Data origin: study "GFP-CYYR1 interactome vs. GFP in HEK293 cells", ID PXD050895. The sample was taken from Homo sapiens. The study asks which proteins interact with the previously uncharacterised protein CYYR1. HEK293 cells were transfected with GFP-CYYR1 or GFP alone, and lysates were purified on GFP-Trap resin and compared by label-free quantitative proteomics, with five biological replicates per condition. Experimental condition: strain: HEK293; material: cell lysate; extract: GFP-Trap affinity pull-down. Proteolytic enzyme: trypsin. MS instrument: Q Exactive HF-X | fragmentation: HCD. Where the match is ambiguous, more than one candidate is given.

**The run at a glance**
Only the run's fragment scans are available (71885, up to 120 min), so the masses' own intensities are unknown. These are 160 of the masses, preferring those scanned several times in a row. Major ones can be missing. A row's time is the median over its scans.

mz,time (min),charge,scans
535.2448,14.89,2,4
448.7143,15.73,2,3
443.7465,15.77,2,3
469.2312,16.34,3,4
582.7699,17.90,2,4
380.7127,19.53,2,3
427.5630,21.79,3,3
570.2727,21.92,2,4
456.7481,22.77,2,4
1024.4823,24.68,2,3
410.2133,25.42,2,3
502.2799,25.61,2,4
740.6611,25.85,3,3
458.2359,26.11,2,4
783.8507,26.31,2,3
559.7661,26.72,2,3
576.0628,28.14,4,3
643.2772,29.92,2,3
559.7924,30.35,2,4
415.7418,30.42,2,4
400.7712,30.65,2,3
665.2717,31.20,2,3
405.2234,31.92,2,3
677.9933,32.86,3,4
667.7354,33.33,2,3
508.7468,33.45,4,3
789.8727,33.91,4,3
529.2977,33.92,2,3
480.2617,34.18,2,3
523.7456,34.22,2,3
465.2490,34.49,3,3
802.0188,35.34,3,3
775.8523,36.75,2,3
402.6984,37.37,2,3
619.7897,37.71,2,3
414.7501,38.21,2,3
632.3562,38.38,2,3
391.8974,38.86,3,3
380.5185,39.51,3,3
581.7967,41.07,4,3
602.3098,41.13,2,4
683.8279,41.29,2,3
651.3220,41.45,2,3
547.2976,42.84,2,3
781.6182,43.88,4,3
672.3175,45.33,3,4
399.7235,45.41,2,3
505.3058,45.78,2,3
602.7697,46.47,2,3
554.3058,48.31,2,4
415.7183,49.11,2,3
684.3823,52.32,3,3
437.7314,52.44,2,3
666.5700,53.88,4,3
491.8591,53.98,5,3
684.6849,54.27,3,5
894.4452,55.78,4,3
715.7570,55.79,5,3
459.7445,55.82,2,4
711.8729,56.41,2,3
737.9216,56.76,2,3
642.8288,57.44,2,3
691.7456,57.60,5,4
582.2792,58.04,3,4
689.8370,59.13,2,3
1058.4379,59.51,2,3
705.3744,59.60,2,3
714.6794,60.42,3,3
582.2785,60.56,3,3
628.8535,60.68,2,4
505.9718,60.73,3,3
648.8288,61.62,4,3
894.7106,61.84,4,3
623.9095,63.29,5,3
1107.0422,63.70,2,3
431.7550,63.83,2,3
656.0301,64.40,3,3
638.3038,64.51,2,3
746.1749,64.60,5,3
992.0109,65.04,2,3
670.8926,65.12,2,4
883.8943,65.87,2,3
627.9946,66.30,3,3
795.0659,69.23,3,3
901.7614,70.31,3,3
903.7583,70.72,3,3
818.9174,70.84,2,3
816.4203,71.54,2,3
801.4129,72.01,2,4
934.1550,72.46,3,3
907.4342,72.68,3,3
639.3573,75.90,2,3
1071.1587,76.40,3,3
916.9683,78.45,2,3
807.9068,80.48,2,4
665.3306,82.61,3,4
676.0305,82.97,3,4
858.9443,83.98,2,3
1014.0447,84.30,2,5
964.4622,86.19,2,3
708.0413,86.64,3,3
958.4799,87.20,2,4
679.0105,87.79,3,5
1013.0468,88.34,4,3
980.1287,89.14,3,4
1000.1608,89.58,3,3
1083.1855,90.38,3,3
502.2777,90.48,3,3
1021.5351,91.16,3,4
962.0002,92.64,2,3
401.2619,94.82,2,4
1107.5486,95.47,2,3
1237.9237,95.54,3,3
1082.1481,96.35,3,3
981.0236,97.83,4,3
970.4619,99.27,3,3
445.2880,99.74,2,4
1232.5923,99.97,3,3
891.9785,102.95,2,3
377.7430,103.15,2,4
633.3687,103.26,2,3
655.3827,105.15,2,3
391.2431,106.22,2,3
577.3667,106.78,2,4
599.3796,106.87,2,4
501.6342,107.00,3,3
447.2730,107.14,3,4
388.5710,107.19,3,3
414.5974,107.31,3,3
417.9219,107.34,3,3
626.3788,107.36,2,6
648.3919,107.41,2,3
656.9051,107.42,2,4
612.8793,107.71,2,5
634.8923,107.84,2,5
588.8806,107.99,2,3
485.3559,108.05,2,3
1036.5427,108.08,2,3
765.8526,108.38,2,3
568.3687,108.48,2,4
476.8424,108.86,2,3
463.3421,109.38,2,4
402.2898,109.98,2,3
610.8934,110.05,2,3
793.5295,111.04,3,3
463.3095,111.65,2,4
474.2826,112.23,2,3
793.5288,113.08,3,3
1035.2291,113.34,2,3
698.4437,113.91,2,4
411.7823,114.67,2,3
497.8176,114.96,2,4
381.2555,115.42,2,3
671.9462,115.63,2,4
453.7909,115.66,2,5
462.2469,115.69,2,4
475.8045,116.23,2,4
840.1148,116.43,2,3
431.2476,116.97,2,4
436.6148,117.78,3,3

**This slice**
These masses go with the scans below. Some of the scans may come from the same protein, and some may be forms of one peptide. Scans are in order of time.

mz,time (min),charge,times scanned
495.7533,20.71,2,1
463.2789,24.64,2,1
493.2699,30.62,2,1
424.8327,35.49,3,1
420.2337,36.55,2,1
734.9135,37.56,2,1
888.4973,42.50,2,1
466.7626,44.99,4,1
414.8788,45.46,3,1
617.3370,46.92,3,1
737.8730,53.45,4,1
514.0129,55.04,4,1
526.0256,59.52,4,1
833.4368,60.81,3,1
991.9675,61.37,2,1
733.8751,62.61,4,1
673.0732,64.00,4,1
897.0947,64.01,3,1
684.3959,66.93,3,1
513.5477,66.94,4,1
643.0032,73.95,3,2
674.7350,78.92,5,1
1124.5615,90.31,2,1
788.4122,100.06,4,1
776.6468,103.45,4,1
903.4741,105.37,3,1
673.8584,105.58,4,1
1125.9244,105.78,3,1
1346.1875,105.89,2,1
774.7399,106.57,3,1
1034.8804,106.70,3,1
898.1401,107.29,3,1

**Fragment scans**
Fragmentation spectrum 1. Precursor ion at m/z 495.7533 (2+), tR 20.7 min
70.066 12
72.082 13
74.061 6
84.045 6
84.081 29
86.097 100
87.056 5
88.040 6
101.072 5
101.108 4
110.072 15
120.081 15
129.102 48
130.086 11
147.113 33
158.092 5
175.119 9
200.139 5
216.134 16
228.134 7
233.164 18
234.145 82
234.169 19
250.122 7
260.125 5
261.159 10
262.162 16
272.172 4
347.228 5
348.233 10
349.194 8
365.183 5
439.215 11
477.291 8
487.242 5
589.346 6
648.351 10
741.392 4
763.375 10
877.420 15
Candidates:
#1 INDIRECK [0.99]
Ion assignments: 84.045 immonium E-H2O, 84.081 immonium K-NH3, 86.097 immonium L/I, 87.056 immonium N, 88.040 immonium D, 101.108 immonium K, 129.102 y1-H2O, 130.086 y1-NH3, 147.113 y1, 200.139 a2, 228.134 b2, 250.122 y2, 439.215 y7++, 487.242 precursor-NH3++, 648.351 y5, 741.392 b6, 763.375 y6, 877.420 y7

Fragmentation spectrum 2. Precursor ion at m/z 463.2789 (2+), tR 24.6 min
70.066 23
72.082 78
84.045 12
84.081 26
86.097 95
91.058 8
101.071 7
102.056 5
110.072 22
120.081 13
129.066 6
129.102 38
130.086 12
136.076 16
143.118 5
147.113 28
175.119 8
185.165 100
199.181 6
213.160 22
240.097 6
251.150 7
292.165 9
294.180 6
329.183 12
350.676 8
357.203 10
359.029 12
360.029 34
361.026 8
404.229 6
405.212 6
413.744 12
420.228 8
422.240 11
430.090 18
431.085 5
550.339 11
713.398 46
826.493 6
Candidates:
#1 VIYKQFK [0.99]
Ion assignments: 72.082 immonium V, 84.045 immonium Q-NH3, 84.081 immonium K-NH3, 86.097 immonium L/I, 101.071 immonium Q, 120.081 immonium F, 129.102 y1-H2O, 130.086 y1-NH3, 136.076 immonium Y, 147.113 y1, 185.165 a2, 213.160 b2, 292.165 internal YK, 294.180 y2, 357.203 y5++, 404.229 y3-H2O, 405.212 y3-NH3, 413.744 y6++, 422.240 y3, 550.339 y4, 713.398 y5

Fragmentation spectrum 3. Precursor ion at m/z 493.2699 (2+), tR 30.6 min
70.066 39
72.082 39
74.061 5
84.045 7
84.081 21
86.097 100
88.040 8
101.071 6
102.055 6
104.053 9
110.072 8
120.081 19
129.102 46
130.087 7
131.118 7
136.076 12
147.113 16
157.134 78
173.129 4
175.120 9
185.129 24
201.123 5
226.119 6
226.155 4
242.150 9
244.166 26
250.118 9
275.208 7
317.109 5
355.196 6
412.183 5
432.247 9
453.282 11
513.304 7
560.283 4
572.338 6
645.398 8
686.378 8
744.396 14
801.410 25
Candidates:
#1 ALDNSLQPK [0.99]
Ion assignments: 70.066 immonium P, 84.045 immonium Q-NH3, 84.081 immonium K-NH3, 86.097 immonium L/I, 88.040 immonium D, 101.071 immonium Q, 129.102 y1-H2O, 130.087 y1-NH3, 147.113 y1, 157.134 a2, 173.129 internal SL-CO, 185.129 b2, 201.123 internal SL, 226.119 internal QP, 226.155 y2-H2O, 242.150 internal LQ, 244.166 y2, 317.109 internal DNS, 355.196 y3-NH3, 572.338 y5, 686.378 y6, 801.410 y7

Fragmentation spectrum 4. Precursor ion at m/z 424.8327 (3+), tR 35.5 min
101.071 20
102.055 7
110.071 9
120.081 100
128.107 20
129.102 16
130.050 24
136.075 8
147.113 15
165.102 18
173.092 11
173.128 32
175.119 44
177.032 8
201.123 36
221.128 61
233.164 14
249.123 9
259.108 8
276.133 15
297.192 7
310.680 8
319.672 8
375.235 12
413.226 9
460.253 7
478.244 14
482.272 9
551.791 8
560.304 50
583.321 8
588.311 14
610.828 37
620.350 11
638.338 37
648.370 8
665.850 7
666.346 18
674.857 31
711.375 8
Candidates: unknown

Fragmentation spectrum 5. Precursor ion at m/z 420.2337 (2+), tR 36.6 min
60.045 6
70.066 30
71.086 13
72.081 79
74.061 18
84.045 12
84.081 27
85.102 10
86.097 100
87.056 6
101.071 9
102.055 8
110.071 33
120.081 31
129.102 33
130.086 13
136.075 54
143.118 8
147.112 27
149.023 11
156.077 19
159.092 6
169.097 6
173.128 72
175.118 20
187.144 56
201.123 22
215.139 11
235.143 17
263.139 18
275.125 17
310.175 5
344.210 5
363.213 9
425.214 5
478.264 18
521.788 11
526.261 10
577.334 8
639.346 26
Candidates:
#1 SILTYSR [0.95]
Ion assignments: 60.045 a1, 74.061 immonium T, 86.097 immonium L/I, 136.075 immonium Y, 173.128 a2, 175.118 y1, 201.123 b2, 425.214 y3, 526.261 y4, 639.346 y5

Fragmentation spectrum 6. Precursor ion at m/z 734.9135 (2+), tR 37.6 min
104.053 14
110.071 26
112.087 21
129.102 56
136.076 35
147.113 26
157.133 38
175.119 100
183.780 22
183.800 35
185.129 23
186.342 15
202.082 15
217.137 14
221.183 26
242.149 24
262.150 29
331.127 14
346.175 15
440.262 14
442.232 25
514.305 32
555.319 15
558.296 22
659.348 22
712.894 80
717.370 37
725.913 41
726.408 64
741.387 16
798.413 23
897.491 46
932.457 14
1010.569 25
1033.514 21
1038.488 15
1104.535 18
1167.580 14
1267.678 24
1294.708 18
Candidates:
#1 ALGAEIVRTPTNAR [0.99]
Ion assignments: 112.087 immonium R-NH3, 157.133 a2, 175.119 y1, 185.129 b2, 242.149 b3, 442.232 b5, 514.305 y9++, 555.319 b6, 558.296 y5, 659.348 y6, 725.913 precursor-H2O++, 726.408 precursor-NH3++, 798.413 y7-NH3, 897.491 y8-NH3, 1010.569 y9-NH3, 1267.678 y12-NH3, 1294.708 b13

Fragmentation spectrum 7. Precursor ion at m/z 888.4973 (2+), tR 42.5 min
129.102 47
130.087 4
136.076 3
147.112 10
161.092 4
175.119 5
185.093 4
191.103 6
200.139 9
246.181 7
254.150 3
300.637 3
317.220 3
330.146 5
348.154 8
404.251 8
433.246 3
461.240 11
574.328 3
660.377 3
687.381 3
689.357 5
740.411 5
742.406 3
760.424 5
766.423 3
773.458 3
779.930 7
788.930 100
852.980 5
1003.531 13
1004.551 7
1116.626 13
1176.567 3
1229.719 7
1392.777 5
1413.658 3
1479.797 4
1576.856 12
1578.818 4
Candidates:
#1 AKPSYLIDKNLESAVK [0.99]
Ion assignments: 129.102 y1-H2O, 130.087 y1-NH3, 136.076 immonium Y, 147.112 y1, 185.093 internal PS, 200.139 b2, 246.181 y2, 317.220 y3, 330.146 internal PSY-H2O, 348.154 internal PSY, 404.251 y4, 461.240 internal PSYL, 574.328 internal PSYLI, 660.377 b6, 740.411 y13++, 742.406 y7-H2O, 760.424 y7, 773.458 b7, 779.930 y14-H2O++, 788.930 y14++, 852.980 y15++, 1003.531 y9, 1116.626 y10, 1229.719 y11, 1392.777 y12, 1479.797 y13, 1576.856 y14

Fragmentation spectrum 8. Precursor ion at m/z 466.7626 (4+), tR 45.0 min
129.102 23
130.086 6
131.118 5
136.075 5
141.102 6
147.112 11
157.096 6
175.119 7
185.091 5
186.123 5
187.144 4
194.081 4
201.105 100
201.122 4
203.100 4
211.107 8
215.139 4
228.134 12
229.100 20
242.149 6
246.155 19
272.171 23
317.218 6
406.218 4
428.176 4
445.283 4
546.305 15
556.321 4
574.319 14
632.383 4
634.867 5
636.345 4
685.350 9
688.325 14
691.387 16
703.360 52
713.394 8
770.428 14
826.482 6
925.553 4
Candidates:
#1 VQPSDQVGKVIYKQFK [0.90]
Ion assignments: 129.102 y1-H2O, 130.086 y1-NH3, 136.075 immonium Y, 147.112 y1, 211.107 b2-NH3, 228.134 b2, 546.305 y14+++, 713.394 y5, 770.428 y13++, 826.482 y6, 925.553 y7

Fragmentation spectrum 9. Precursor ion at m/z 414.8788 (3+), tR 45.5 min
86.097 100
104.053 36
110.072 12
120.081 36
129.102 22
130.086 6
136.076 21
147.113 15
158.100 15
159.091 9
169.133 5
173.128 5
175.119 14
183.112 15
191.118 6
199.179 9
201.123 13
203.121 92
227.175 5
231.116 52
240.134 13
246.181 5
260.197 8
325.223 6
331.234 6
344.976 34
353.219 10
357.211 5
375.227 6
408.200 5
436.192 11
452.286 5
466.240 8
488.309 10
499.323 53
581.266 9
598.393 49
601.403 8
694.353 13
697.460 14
Candidates:
#1 PNSHILDQYR [0.80]
Ion assignments: 86.097 immonium L/I, 110.072 immonium H, 136.076 immonium Y, 175.119 y1, 408.200 a4, 436.192 b4, 466.240 y3, 581.266 y4, 694.353 y5

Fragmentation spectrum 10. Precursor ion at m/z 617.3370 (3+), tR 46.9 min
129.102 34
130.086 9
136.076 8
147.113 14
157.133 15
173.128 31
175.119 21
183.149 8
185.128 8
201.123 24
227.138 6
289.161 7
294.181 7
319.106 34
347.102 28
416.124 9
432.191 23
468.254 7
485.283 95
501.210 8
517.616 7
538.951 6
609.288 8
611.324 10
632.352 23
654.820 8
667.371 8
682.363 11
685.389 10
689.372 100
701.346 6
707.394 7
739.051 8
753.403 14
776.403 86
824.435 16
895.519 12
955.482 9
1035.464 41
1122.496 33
Candidates:
#1 GIKGDITPLMAAANGGHVK [0.90]
Ion assignments: 129.102 y1-H2O, 130.086 y1-NH3, 147.113 y1, 611.324 y6, 667.371 b7-H2O, 682.363 y7, 685.389 b7, 753.403 y8, 776.403 y16++, 824.435 y9, 895.519 b9, 955.482 y10

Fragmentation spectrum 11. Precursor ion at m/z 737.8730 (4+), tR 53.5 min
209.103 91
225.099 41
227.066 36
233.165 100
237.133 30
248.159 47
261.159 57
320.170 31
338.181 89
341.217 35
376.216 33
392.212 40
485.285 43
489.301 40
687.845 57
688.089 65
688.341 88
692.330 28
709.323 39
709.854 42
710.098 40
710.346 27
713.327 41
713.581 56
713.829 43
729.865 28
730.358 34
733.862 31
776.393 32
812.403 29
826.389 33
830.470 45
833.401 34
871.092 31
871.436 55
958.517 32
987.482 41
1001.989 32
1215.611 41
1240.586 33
Candidates:
#1 LSHILEM[+15.9949]DHFALVVHEQIQYHSTGK [0.60]
Ion assignments: 320.170 b3-H2O, 338.181 b3, 392.212 y4, 692.330 y6, 710.346 b18+++, 833.401 y21+++, 871.092 y22+++, 1240.586 y21-H2O++

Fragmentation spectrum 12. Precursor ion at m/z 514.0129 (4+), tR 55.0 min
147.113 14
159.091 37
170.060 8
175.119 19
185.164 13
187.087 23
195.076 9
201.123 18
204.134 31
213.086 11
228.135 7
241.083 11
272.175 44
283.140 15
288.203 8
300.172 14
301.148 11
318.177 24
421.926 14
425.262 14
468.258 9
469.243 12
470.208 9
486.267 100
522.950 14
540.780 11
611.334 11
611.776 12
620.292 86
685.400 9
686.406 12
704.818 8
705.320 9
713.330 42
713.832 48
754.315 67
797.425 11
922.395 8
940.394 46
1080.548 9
Candidates:
#1 EEDLTEKKPWWWHLR [0.99]
Ion assignments: 159.091 immonium W, 175.119 y1, 241.083 b2-H2O, 288.203 y2, 425.262 y3, 522.950 y11+++, 540.780 y7++, 797.425 y5, 1080.548 y7

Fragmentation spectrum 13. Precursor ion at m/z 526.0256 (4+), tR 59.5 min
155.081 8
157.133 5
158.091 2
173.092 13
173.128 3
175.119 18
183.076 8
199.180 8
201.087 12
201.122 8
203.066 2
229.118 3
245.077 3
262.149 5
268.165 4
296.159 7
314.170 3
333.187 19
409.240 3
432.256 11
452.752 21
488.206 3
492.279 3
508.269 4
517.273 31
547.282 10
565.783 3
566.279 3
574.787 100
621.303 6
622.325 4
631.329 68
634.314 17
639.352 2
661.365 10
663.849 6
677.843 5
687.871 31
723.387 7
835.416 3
Candidates:
#1 KYSIFTEKDEILSDVASR [0.99]
Ion assignments: 158.091 y1-NH3, 175.119 y1, 262.149 y2, 333.187 y3, 432.256 y4, 492.279 b4, 547.282 y5, 621.303 b10++, 622.325 b5-NH3, 634.314 y6, 639.352 b5, 677.843 b11++, 835.416 b14++

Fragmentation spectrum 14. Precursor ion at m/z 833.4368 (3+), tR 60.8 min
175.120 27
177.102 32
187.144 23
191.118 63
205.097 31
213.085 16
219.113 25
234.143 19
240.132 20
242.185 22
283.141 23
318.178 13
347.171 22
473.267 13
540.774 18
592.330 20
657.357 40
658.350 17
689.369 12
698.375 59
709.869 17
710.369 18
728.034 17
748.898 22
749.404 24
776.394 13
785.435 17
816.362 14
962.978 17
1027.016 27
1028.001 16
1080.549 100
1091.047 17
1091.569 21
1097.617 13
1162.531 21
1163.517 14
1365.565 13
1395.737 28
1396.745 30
Relative to scan 12, the neutral mass is about 445.27 Da heavier. Recurring here: that scan's y1, y7 and y7++.
Candidates:
#1 GFLKEEDLTEKKPWWWHLR [0.90]
Ion assignments: 175.120 y1, 177.102 a2, 205.097 b2, 318.178 b3, 540.774 y7++, 709.869 b12++, 710.369 b12++ 13C, 749.404 b13-H2O++, 1027.016 y15++, 1080.549 y7, 1091.047 y16++
Probable co-eluting peptide: AFQYVETHGEVCPANWTPDSPTIKPSPAASK/4 at m/z 832.90, with 219.113 b2, 234.143 y2, 347.171 b3, 473.267 y5, 657.357 y7, 1395.737 y14

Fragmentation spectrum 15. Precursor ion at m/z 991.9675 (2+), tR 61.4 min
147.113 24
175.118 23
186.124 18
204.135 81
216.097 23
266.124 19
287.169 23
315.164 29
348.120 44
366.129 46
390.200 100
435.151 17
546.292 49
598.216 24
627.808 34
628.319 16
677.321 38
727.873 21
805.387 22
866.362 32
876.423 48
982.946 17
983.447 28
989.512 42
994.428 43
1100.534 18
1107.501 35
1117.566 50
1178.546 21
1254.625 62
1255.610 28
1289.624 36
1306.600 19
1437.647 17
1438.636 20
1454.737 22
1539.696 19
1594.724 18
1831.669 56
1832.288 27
Candidates:
#1 DSYYSIHQIAQMGVGEGK [0.99]
Ion assignments: 147.113 y1, 186.124 y2-H2O, 204.135 y2, 266.124 internal HQ, 315.164 y3-H2O, 348.120 b3-H2O, 366.129 b3, 390.200 y4, 546.292 y6, 598.216 b5-H2O, 627.808 y12++, 677.321 y7, 727.873 y14++, 805.387 y8, 866.362 b7, 876.423 y9, 982.946 precursor-H2O++, 983.447 precursor-NH3++, 989.512 y10, 994.428 b8, 1100.534 y11-NH3, 1107.501 b9, 1117.566 y11, 1178.546 b10, 1254.625 y12, 1306.600 b11, 1437.647 b12, 1454.737 y14

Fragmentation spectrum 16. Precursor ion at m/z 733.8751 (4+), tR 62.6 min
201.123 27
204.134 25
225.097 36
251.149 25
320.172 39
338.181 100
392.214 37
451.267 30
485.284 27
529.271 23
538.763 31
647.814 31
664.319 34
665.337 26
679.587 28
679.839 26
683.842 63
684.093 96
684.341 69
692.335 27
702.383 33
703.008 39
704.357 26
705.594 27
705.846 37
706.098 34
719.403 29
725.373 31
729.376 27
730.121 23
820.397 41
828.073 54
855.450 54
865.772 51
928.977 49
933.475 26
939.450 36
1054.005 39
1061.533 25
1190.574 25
Candidates:
#1 LSHILEMDHFALVVHEQIQYHSTGK [0.99]
Ion assignments: 201.123 b2, 204.134 y2, 225.097 internal SH, 251.149 internal HI, 320.172 b3-H2O, 338.181 b3, 392.214 y4, 451.267 b4, 529.271 y5, 538.763 b9++, 647.814 b11++, 664.319 y11++, 665.337 y17+++, 683.842 y23++++, 684.093 y23++++ 13C, 684.341 y23++++ 13C2, 692.335 y6, 704.357 b12++, 729.376 precursor-H2O++++, 820.397 y7, 828.073 y21+++, 855.450 y15++, 865.772 y22+++, 928.977 y16++, 933.475 y8, 939.450 b8, 1061.533 y9, 1190.574 y10

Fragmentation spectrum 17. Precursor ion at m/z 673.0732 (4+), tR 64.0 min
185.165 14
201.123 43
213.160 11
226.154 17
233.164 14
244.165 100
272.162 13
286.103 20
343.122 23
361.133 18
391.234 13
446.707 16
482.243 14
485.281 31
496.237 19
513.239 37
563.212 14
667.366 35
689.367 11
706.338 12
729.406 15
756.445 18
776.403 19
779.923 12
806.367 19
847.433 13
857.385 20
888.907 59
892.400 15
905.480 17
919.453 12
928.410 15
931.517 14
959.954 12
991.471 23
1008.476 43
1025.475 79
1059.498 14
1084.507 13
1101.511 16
Candidates:
#1 DSTGIVTPSGTFHQHVPAGYMDFPK [0.90]
Ion assignments: 185.165 internal IV-CO, 201.123 internal VT, 213.160 internal IV, 226.154 y2-H2O, 244.165 y2, 272.162 internal TGI, 286.103 b3-H2O, 343.122 b4-H2O, 361.133 b4, 391.234 y3, 513.239 y9++, 706.338 y19+++, 857.385 y7, 928.410 y8, 959.954 y17++, 1008.476 y18++, 1025.475 y9

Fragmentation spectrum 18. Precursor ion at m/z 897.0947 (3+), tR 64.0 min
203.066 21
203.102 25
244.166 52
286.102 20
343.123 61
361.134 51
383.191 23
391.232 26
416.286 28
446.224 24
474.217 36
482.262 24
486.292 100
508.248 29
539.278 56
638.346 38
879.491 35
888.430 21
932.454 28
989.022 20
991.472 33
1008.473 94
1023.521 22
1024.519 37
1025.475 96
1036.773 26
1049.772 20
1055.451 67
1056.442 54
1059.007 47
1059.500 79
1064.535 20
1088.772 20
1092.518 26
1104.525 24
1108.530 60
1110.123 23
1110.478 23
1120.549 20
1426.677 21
The same neutral mass as scan 17, at another charge and at about the same time. Shared peaks include scan 17's b4, y2, y3, y9 and y18++.
Candidates:
#1 DSTGIVTPSGTFHQHVPAGYMDFPK [0.90]
Ion assignments: 203.066 b2, 244.166 y2, 286.102 b3-H2O, 343.123 b4-H2O, 361.134 b4, 391.232 y3, 446.224 a5, 474.217 b5, 1008.473 y18++, 1025.475 y9, 1059.007 y19++, 1059.500 y19++ 13C, 1092.518 b21++, 1108.530 y20++

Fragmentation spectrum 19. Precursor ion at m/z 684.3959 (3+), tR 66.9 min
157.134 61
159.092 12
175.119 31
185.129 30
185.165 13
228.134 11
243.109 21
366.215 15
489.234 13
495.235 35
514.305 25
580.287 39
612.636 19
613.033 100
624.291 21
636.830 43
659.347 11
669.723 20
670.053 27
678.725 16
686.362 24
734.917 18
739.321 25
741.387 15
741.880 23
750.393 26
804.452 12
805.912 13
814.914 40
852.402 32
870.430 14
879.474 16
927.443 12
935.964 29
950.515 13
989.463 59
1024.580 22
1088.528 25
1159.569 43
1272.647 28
Compared with scan 6, the neutral mass is about 582.35 Da heavier. Shared peaks include that scan's y1, y6 and y9++. Moved by the same mass: that scan's b5 to 1024.580 (b10 here).
Candidates:
#1 VDVLRALGAEIVRTPTNAR [0.60]
Ion assignments: 175.119 y1, 514.305 y9++, 613.033 y17+++, 659.347 y6, 678.725 precursor-NH3+++, 734.917 y14++, 804.452 y15-NH3++, 1024.580 b10

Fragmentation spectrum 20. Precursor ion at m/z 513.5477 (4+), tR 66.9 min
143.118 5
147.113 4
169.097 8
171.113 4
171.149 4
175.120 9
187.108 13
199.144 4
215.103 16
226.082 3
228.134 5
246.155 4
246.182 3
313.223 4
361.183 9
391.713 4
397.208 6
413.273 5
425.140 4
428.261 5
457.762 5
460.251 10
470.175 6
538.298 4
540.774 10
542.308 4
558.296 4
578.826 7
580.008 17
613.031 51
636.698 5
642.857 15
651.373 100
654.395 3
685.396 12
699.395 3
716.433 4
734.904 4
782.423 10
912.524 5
Candidates:
#1 VDVLRALGAEIVRTPTNAR [0.99]
Ion assignments: 143.118 internal LG-CO, 171.113 internal LG, 175.120 y1, 187.108 a2, 215.103 b2, 246.155 y2, 457.762 y8++, 542.308 y15+++, 558.296 y5, 578.826 y10++, 580.008 y16+++, 613.031 y17+++, 642.857 y12++, 651.373 y18+++, 654.395 b6, 699.395 y13++, 734.904 y14++

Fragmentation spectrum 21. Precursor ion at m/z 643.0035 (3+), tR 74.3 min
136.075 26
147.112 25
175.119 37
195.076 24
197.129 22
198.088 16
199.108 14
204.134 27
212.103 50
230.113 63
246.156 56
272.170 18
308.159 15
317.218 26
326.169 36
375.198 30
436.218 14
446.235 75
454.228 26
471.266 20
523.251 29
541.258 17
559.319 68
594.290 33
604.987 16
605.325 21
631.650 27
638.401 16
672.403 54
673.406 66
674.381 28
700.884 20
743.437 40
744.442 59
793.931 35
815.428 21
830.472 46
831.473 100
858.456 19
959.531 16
Candidates:
#1 NPEWGLRDTALLEDLGK [0.99]
Ion assignments: 147.112 y1, 195.076 b2-NH3, 204.134 y2, 212.103 b2, 317.218 y3, 471.266 y9-H2O++, 604.987 y16+++, 605.325 y16+++ 13C, 700.884 y13++, 793.931 y14++, 858.456 y15++, 959.531 y9

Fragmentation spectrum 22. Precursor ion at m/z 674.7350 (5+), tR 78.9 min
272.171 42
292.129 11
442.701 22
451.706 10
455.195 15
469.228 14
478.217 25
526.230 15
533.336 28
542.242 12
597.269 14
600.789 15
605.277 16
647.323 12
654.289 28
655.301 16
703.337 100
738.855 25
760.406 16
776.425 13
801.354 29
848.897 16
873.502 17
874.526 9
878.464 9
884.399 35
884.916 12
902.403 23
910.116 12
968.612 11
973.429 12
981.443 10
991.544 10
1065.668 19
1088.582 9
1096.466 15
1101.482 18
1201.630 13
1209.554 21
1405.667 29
Candidates: unidentified

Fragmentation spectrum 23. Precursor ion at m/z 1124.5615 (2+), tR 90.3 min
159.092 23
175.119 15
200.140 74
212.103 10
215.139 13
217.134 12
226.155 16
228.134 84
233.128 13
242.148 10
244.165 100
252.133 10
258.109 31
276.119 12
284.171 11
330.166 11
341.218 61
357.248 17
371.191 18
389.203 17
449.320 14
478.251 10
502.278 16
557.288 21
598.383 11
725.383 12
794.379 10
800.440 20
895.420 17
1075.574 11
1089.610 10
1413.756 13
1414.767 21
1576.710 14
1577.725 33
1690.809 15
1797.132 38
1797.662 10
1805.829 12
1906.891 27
Candidates:
#1 NLITDICTEQCTLSDQLLPK [0.90]
Ion assignments: 200.140 a2, 215.139 internal IT, 226.155 y2-H2O, 228.134 b2, 242.148 internal QL, 244.165 y2, 258.109 internal EQ, 330.166 internal ITD, 341.218 b3, 357.248 y3, 557.288 b5, 598.383 y5, 800.440 y7, 895.420 y16-NH3++

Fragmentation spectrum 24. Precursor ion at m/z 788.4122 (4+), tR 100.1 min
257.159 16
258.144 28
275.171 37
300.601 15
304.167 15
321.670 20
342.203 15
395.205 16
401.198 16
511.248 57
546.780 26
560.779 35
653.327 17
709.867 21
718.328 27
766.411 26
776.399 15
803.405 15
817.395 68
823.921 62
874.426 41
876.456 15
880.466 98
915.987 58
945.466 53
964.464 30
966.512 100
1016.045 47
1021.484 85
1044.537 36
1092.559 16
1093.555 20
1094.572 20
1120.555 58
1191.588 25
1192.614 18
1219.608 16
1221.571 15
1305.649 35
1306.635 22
Candidates:
#1 SSQRQMVFGVVTAIDLLNFVAAQERDQK [0.99]
Ion assignments: 257.159 y2-H2O, 258.144 y2-NH3, 275.171 y2, 304.167 internal VFG, 342.203 internal IDL, 401.198 internal TAID, 511.248 b9++, 560.779 b10++, 653.327 y11++, 709.867 y12++, 718.328 b6, 766.411 y13++, 803.405 y6, 817.395 b7, 823.921 y14++, 874.426 y7, 880.466 y15++, 915.987 y16++, 945.466 y8, 964.464 b8, 966.512 y17++, 1016.045 y18++, 1021.484 b9, 1044.537 y9, 1092.559 a10, 1093.555 a10 13C, 1094.572 b20-H2O++, 1120.555 b10, 1219.608 b11, 1305.649 y11

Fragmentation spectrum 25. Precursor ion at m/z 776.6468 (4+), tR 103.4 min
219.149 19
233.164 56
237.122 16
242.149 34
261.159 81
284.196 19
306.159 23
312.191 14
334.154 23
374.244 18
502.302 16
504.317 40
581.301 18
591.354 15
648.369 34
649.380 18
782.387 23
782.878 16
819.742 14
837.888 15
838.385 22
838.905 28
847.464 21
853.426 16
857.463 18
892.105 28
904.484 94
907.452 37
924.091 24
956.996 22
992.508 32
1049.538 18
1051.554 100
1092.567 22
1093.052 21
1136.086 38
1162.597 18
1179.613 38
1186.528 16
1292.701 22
Candidates:
#1 LAVFDTWSSLAVHIAMDNTVVMEEIRR [0.90]
Ion assignments: 284.196 b3, 782.387 y13++, 819.742 y21+++, 853.426 y22+++, 907.452 y15++, 956.996 y16++, 992.508 y17++, 1092.567 y19++, 1136.086 b21++

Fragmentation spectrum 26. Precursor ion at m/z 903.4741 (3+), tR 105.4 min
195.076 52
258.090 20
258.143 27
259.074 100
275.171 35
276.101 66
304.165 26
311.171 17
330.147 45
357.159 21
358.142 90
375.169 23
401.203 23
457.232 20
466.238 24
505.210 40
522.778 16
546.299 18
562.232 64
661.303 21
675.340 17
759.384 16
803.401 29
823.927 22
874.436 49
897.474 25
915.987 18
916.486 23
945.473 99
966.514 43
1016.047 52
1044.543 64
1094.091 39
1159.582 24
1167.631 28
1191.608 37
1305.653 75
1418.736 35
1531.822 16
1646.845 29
Relative to scan 24, this peptide measures about 442.22 Da lighter. Shared peaks include scan 24's y7, y8, y9, y11, y14++, y16++, y17++ and y18++. Moved by the same mass: scan 24's b6 to 276.101 (b2 here), b7 to 375.169 (b3 here).
Candidates:
#1 QM[+15.9949]VFGVVTAIDLLNFVAAQERDQK [0.99]
Ion assignments: 258.090 b2-H2O, 258.143 y2-NH3, 259.074 b2-NH3, 275.171 y2, 276.101 b2, 304.165 internal VFG, 311.171 b3-CH4SO, 357.159 b3-H2O, 358.142 b3-NH3, 375.169 b3, 401.203 internal TAID, 505.210 b4-NH3, 522.778 y9++, 546.299 y4, 562.232 b5-NH3, 661.303 b6-NH3, 675.340 y5, 759.384 b7-H2O, 803.401 y6, 823.927 y14++, 874.436 y7, 897.474 precursor-H2O+++, 915.987 y16++, 916.486 y16++ 13C, 945.473 y8, 966.514 y17++, 1016.047 y18++, 1044.543 y9, 1094.091 y20++, 1159.582 b11-H2O, 1167.631 y21++, 1191.608 y10, 1305.653 y11, 1418.736 y12, 1531.822 y13, 1646.845 y14

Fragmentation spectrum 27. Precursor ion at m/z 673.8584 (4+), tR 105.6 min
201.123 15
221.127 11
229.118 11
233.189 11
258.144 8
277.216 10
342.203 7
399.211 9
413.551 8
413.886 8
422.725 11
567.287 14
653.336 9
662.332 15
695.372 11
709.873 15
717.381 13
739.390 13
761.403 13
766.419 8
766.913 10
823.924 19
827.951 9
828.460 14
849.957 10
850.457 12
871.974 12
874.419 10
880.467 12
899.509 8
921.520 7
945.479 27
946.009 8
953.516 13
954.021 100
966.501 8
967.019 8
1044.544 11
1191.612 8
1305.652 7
Against scan 26, this peptide measures about 16.00 Da lighter. Recurring here: scan 26's y8, y9, y10, y11, y14++ and y17++.
Candidates:
#1 QMVFGVVTAIDLLNFVAAQERDQK [0.90]
Ion assignments: 258.144 y2-NH3, 342.203 internal IDL, 653.336 y11++, 662.332 b6, 709.873 y12++, 761.403 b7, 766.419 y13++, 823.924 y14++, 871.974 y15-NH3++, 880.467 y15++, 945.479 y8, 966.501 y17++, 1044.544 y9, 1191.612 y10, 1305.652 y11

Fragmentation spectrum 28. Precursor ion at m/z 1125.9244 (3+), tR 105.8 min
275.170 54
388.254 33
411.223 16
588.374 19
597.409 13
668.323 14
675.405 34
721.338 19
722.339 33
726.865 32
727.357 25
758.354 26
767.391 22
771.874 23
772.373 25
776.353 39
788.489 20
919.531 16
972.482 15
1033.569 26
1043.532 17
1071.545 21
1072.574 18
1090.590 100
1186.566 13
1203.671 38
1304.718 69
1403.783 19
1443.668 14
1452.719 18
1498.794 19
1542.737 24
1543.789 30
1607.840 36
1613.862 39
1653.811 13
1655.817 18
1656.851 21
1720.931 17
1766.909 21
Candidates:
#1 EKGFDQAPVVDEAGVILGM[+15.9949]VTLGNMLSSLLAGK [0.99]
Ion assignments: 275.170 y3, 388.254 y4, 411.223 internal PVVD, 588.374 y6, 675.405 y7, 722.339 b14++, 758.354 b7-H2O, 771.874 b15++, 772.373 b15++ 13C, 776.353 b7, 788.489 y8, 919.531 y9, 972.482 b9, 1033.569 y10, 1071.545 b10, 1072.574 y11-H2O, 1090.590 y11, 1186.566 b11, 1203.671 y12, 1304.718 y13, 1403.783 y14, 1443.668 b14, 1542.737 b15, 1607.840 y16, 1655.817 b16, 1720.931 y17

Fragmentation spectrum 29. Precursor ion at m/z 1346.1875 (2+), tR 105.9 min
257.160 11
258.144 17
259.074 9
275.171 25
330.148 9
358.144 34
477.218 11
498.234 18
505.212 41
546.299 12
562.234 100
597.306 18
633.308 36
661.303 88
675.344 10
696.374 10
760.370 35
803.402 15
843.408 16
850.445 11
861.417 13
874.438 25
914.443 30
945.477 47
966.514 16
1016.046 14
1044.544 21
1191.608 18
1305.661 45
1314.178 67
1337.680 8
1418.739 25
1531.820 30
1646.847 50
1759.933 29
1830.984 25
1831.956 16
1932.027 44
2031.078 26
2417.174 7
Against scan 26, the neutral mass is about 17.04 Da lighter. Recurring here: that scan's y9, y10, y11, y12, y13, y14, y17++ and y18++.
Candidates:
#1 [-17.0265]-QM[+15.9949]VFGVVTAIDLLNFVAAQERDQK [0.99]
Ion assignments: 257.160 y2-H2O, 258.144 y2-NH3, 259.074 b2, 275.171 y2, 330.148 a3, 358.144 b3, 477.218 a4, 498.234 b5-CH4SO, 505.212 b4, 546.299 y4, 562.234 b5, 597.306 b6-CH4SO, 633.308 a6, 661.303 b6, 675.344 y5, 696.374 b7-CH4SO, 760.370 b7, 803.402 y6, 843.408 b8-H2O, 861.417 b8, 874.438 y7, 914.443 b9-H2O, 945.477 y8, 966.514 y17++, 1016.046 y18++, 1044.544 y9, 1191.608 y10, 1305.661 y11, 1337.680 precursor-NH3++, 1418.739 y12, 1531.820 y13, 1646.847 y14, 1759.933 y15, 1830.984 y16, 1932.027 y17, 2031.078 y18

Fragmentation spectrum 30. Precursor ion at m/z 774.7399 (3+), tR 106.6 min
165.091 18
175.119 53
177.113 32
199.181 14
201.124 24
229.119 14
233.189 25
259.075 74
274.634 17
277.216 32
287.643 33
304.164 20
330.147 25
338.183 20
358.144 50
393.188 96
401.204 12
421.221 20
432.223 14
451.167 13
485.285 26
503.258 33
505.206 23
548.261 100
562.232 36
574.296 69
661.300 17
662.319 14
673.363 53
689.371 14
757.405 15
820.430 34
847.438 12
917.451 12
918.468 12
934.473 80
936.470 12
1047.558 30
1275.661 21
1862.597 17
Candidates:
#1 Q[+0.9840]MVFGVVTAIDLLNFVAAQER [0.65]
#2 QMVFGVVTAIDLLNFVAAQER as its M+1 isotope [0.15]
Ion assignments (best match): 175.119 y1, 304.164 y2, 401.204 internal TAID, 432.223 y3, 503.258 y4, 574.296 y5, 673.363 y6, 820.430 y7, 917.451 b9-NH3, 934.473 b9, 1047.558 b10, 1275.661 b12

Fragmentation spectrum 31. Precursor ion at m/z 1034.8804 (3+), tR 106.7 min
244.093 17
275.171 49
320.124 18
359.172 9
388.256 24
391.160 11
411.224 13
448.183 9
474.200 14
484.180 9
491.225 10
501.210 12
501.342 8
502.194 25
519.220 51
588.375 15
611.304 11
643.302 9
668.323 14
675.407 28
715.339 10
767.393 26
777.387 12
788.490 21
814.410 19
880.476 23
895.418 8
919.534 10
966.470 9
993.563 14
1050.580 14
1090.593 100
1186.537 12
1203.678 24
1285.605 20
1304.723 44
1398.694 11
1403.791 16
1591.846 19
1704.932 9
Against scan 28, this peptide measures about 273.13 Da lighter. Recurring here: that scan's y6, y7, y8, y9, y11, y12, y13 and y14.
Candidates:
#1 GFDQAPVVDEAGVILGMVTLGNMLSSLLAGK [0.99]
Ion assignments: 244.093 internal DQ, 275.171 y3, 320.124 b3, 388.256 y4, 391.160 internal FDQ, 411.224 internal PVVD, 448.183 b4, 491.225 a5, 501.210 b5-H2O, 501.342 y5, 502.194 b5-NH3, 519.220 b5, 588.375 y6, 611.304 internal PVVDEA, 675.407 y7, 715.339 b7, 788.490 y8, 814.410 b8, 919.534 y9, 1090.593 y11, 1186.537 b12, 1203.678 y12, 1285.605 b13, 1304.723 y13, 1398.694 b14, 1403.791 y14, 1591.846 y16, 1704.932 y17

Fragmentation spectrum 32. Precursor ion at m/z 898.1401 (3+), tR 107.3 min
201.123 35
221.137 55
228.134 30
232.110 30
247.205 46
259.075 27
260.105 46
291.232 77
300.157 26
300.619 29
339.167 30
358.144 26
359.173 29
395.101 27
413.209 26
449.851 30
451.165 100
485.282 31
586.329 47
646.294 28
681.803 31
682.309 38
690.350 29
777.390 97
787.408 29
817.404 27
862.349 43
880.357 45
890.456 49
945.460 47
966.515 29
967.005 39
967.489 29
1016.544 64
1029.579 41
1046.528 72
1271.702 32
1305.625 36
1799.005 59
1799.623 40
Relative to scan 26, the neutral mass is about 16.00 Da lighter. Recurring here: scan 26's y8 and y17++. Shifted by that mass: that scan's b2 to 260.105, b3 to 359.173.
Candidates:
#1 QMVFGVVTAIDLLNFVAAQERDQK [0.60]
Ion assignments: 232.110 a2, 260.105 b2, 359.173 b3, 945.460 y8, 966.515 y17++

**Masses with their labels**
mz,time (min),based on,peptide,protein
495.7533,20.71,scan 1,INDIRECK,NCKAP1
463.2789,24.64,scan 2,VIYKQFK,CBS
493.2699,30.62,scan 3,ALDNSLQPK,TSEN54
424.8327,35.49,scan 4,no label,-
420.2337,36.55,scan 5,SILTYSR,PIK3R4
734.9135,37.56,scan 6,ALGAEIVRTPTNAR,CBS
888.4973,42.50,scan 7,AKPSYLIDKNLESAVK,NCKAP1
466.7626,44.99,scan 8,VQPSDQVGKVIYKQFK,CBS
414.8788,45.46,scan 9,PNSHILDQYR (uncertain),"CBS, if the peptide is right"
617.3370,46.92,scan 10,GIKGDITPLMAAANGGHVK,ANKRD17
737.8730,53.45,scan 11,LSHILEM[+15.9949]DHFALVVHEQIQYHSTGK (uncertain),"CBS, if the peptide is right"
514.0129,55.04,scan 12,EEDLTEKKPWWWHLR,CBS
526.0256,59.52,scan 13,KYSIFTEKDEILSDVASR,ATG4B
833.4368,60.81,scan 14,GFLKEEDLTEKKPWWWHLR,CBS
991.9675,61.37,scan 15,DSYYSIHQIAQMGVGEGK,ATG4B
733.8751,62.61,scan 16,LSHILEMDHFALVVHEQIQYHSTGK,CBS
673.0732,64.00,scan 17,DSTGIVTPSGTFHQHVPAGYMDFPK,ANKRD17
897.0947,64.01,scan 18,DSTGIVTPSGTFHQHVPAGYMDFPK,ANKRD17
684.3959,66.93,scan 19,VDVLRALGAEIVRTPTNAR (uncertain),"CBS, if the peptide is right"
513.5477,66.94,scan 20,VDVLRALGAEIVRTPTNAR,CBS
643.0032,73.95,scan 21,NPEWGLRDTALLEDLGK,METTL26
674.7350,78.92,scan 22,no label,-
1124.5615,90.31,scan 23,NLITDICTEQCTLSDQLLPK,NCKAP1
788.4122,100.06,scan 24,SSQRQMVFGVVTAIDLLNFVAAQERDQK,CBS
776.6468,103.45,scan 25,LAVFDTWSSLAVHIAMDNTVVMEEIRR,ATG4B
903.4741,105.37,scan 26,QM[+15.9949]VFGVVTAIDLLNFVAAQERDQK,CBS
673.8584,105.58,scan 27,QMVFGVVTAIDLLNFVAAQERDQK,CBS
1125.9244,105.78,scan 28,EKGFDQAPVVDEAGVILGM[+15.9949]VTLGNMLSSLLAGK,CBS
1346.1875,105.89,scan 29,[-17.0265]-QM[+15.9949]VFGVVTAIDLLNFVAAQERDQK,CBS
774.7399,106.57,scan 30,Q[+0.9840]MVFGVVTAIDLLNFVAAQER (uncertain),"CBS, if the peptide is right"
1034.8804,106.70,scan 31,GFDQAPVVDEAGVILGMVTLGNMLSSLLAGK,CBS
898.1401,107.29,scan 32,QMVFGVVTAIDLLNFVAAQERDQK (uncertain),"CBS, if the peptide is right"

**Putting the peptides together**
- Scans 1, 7 and 23: 3 peptides of Nck-associated protein 1 (NCKAP1, Q9Y2A7). These scans cover residues 43-58, 321-328 and 612-631 of its 1128 residues.
- Scans 2, 6, 8, 12, 14, 16, 20, 24, 26, 27, 28, 29 and 31: 11 peptides of Cystathionine beta-synthase (CBS, P35520). These scans cover residues 178-196, 395-413, 440-488 and 499-551 of its 551 residues. Scans 9, 11, 19, 30 and 32 may belong here too.
- Scans 10, 17 and 18: 2 peptides of Ankyrin repeat domain-containing protein 17 (ANKRD17, O75179). These scans cover residues 297-315 and 2503-2527 of its 2603 residues.
- Scans 13, 15 and 25: 3 peptides of Cysteine protease ATG4B (ATG4B, Q9Y4P1). These scans cover residues 32-49, 120-137 and 155-181 of its 393 residues.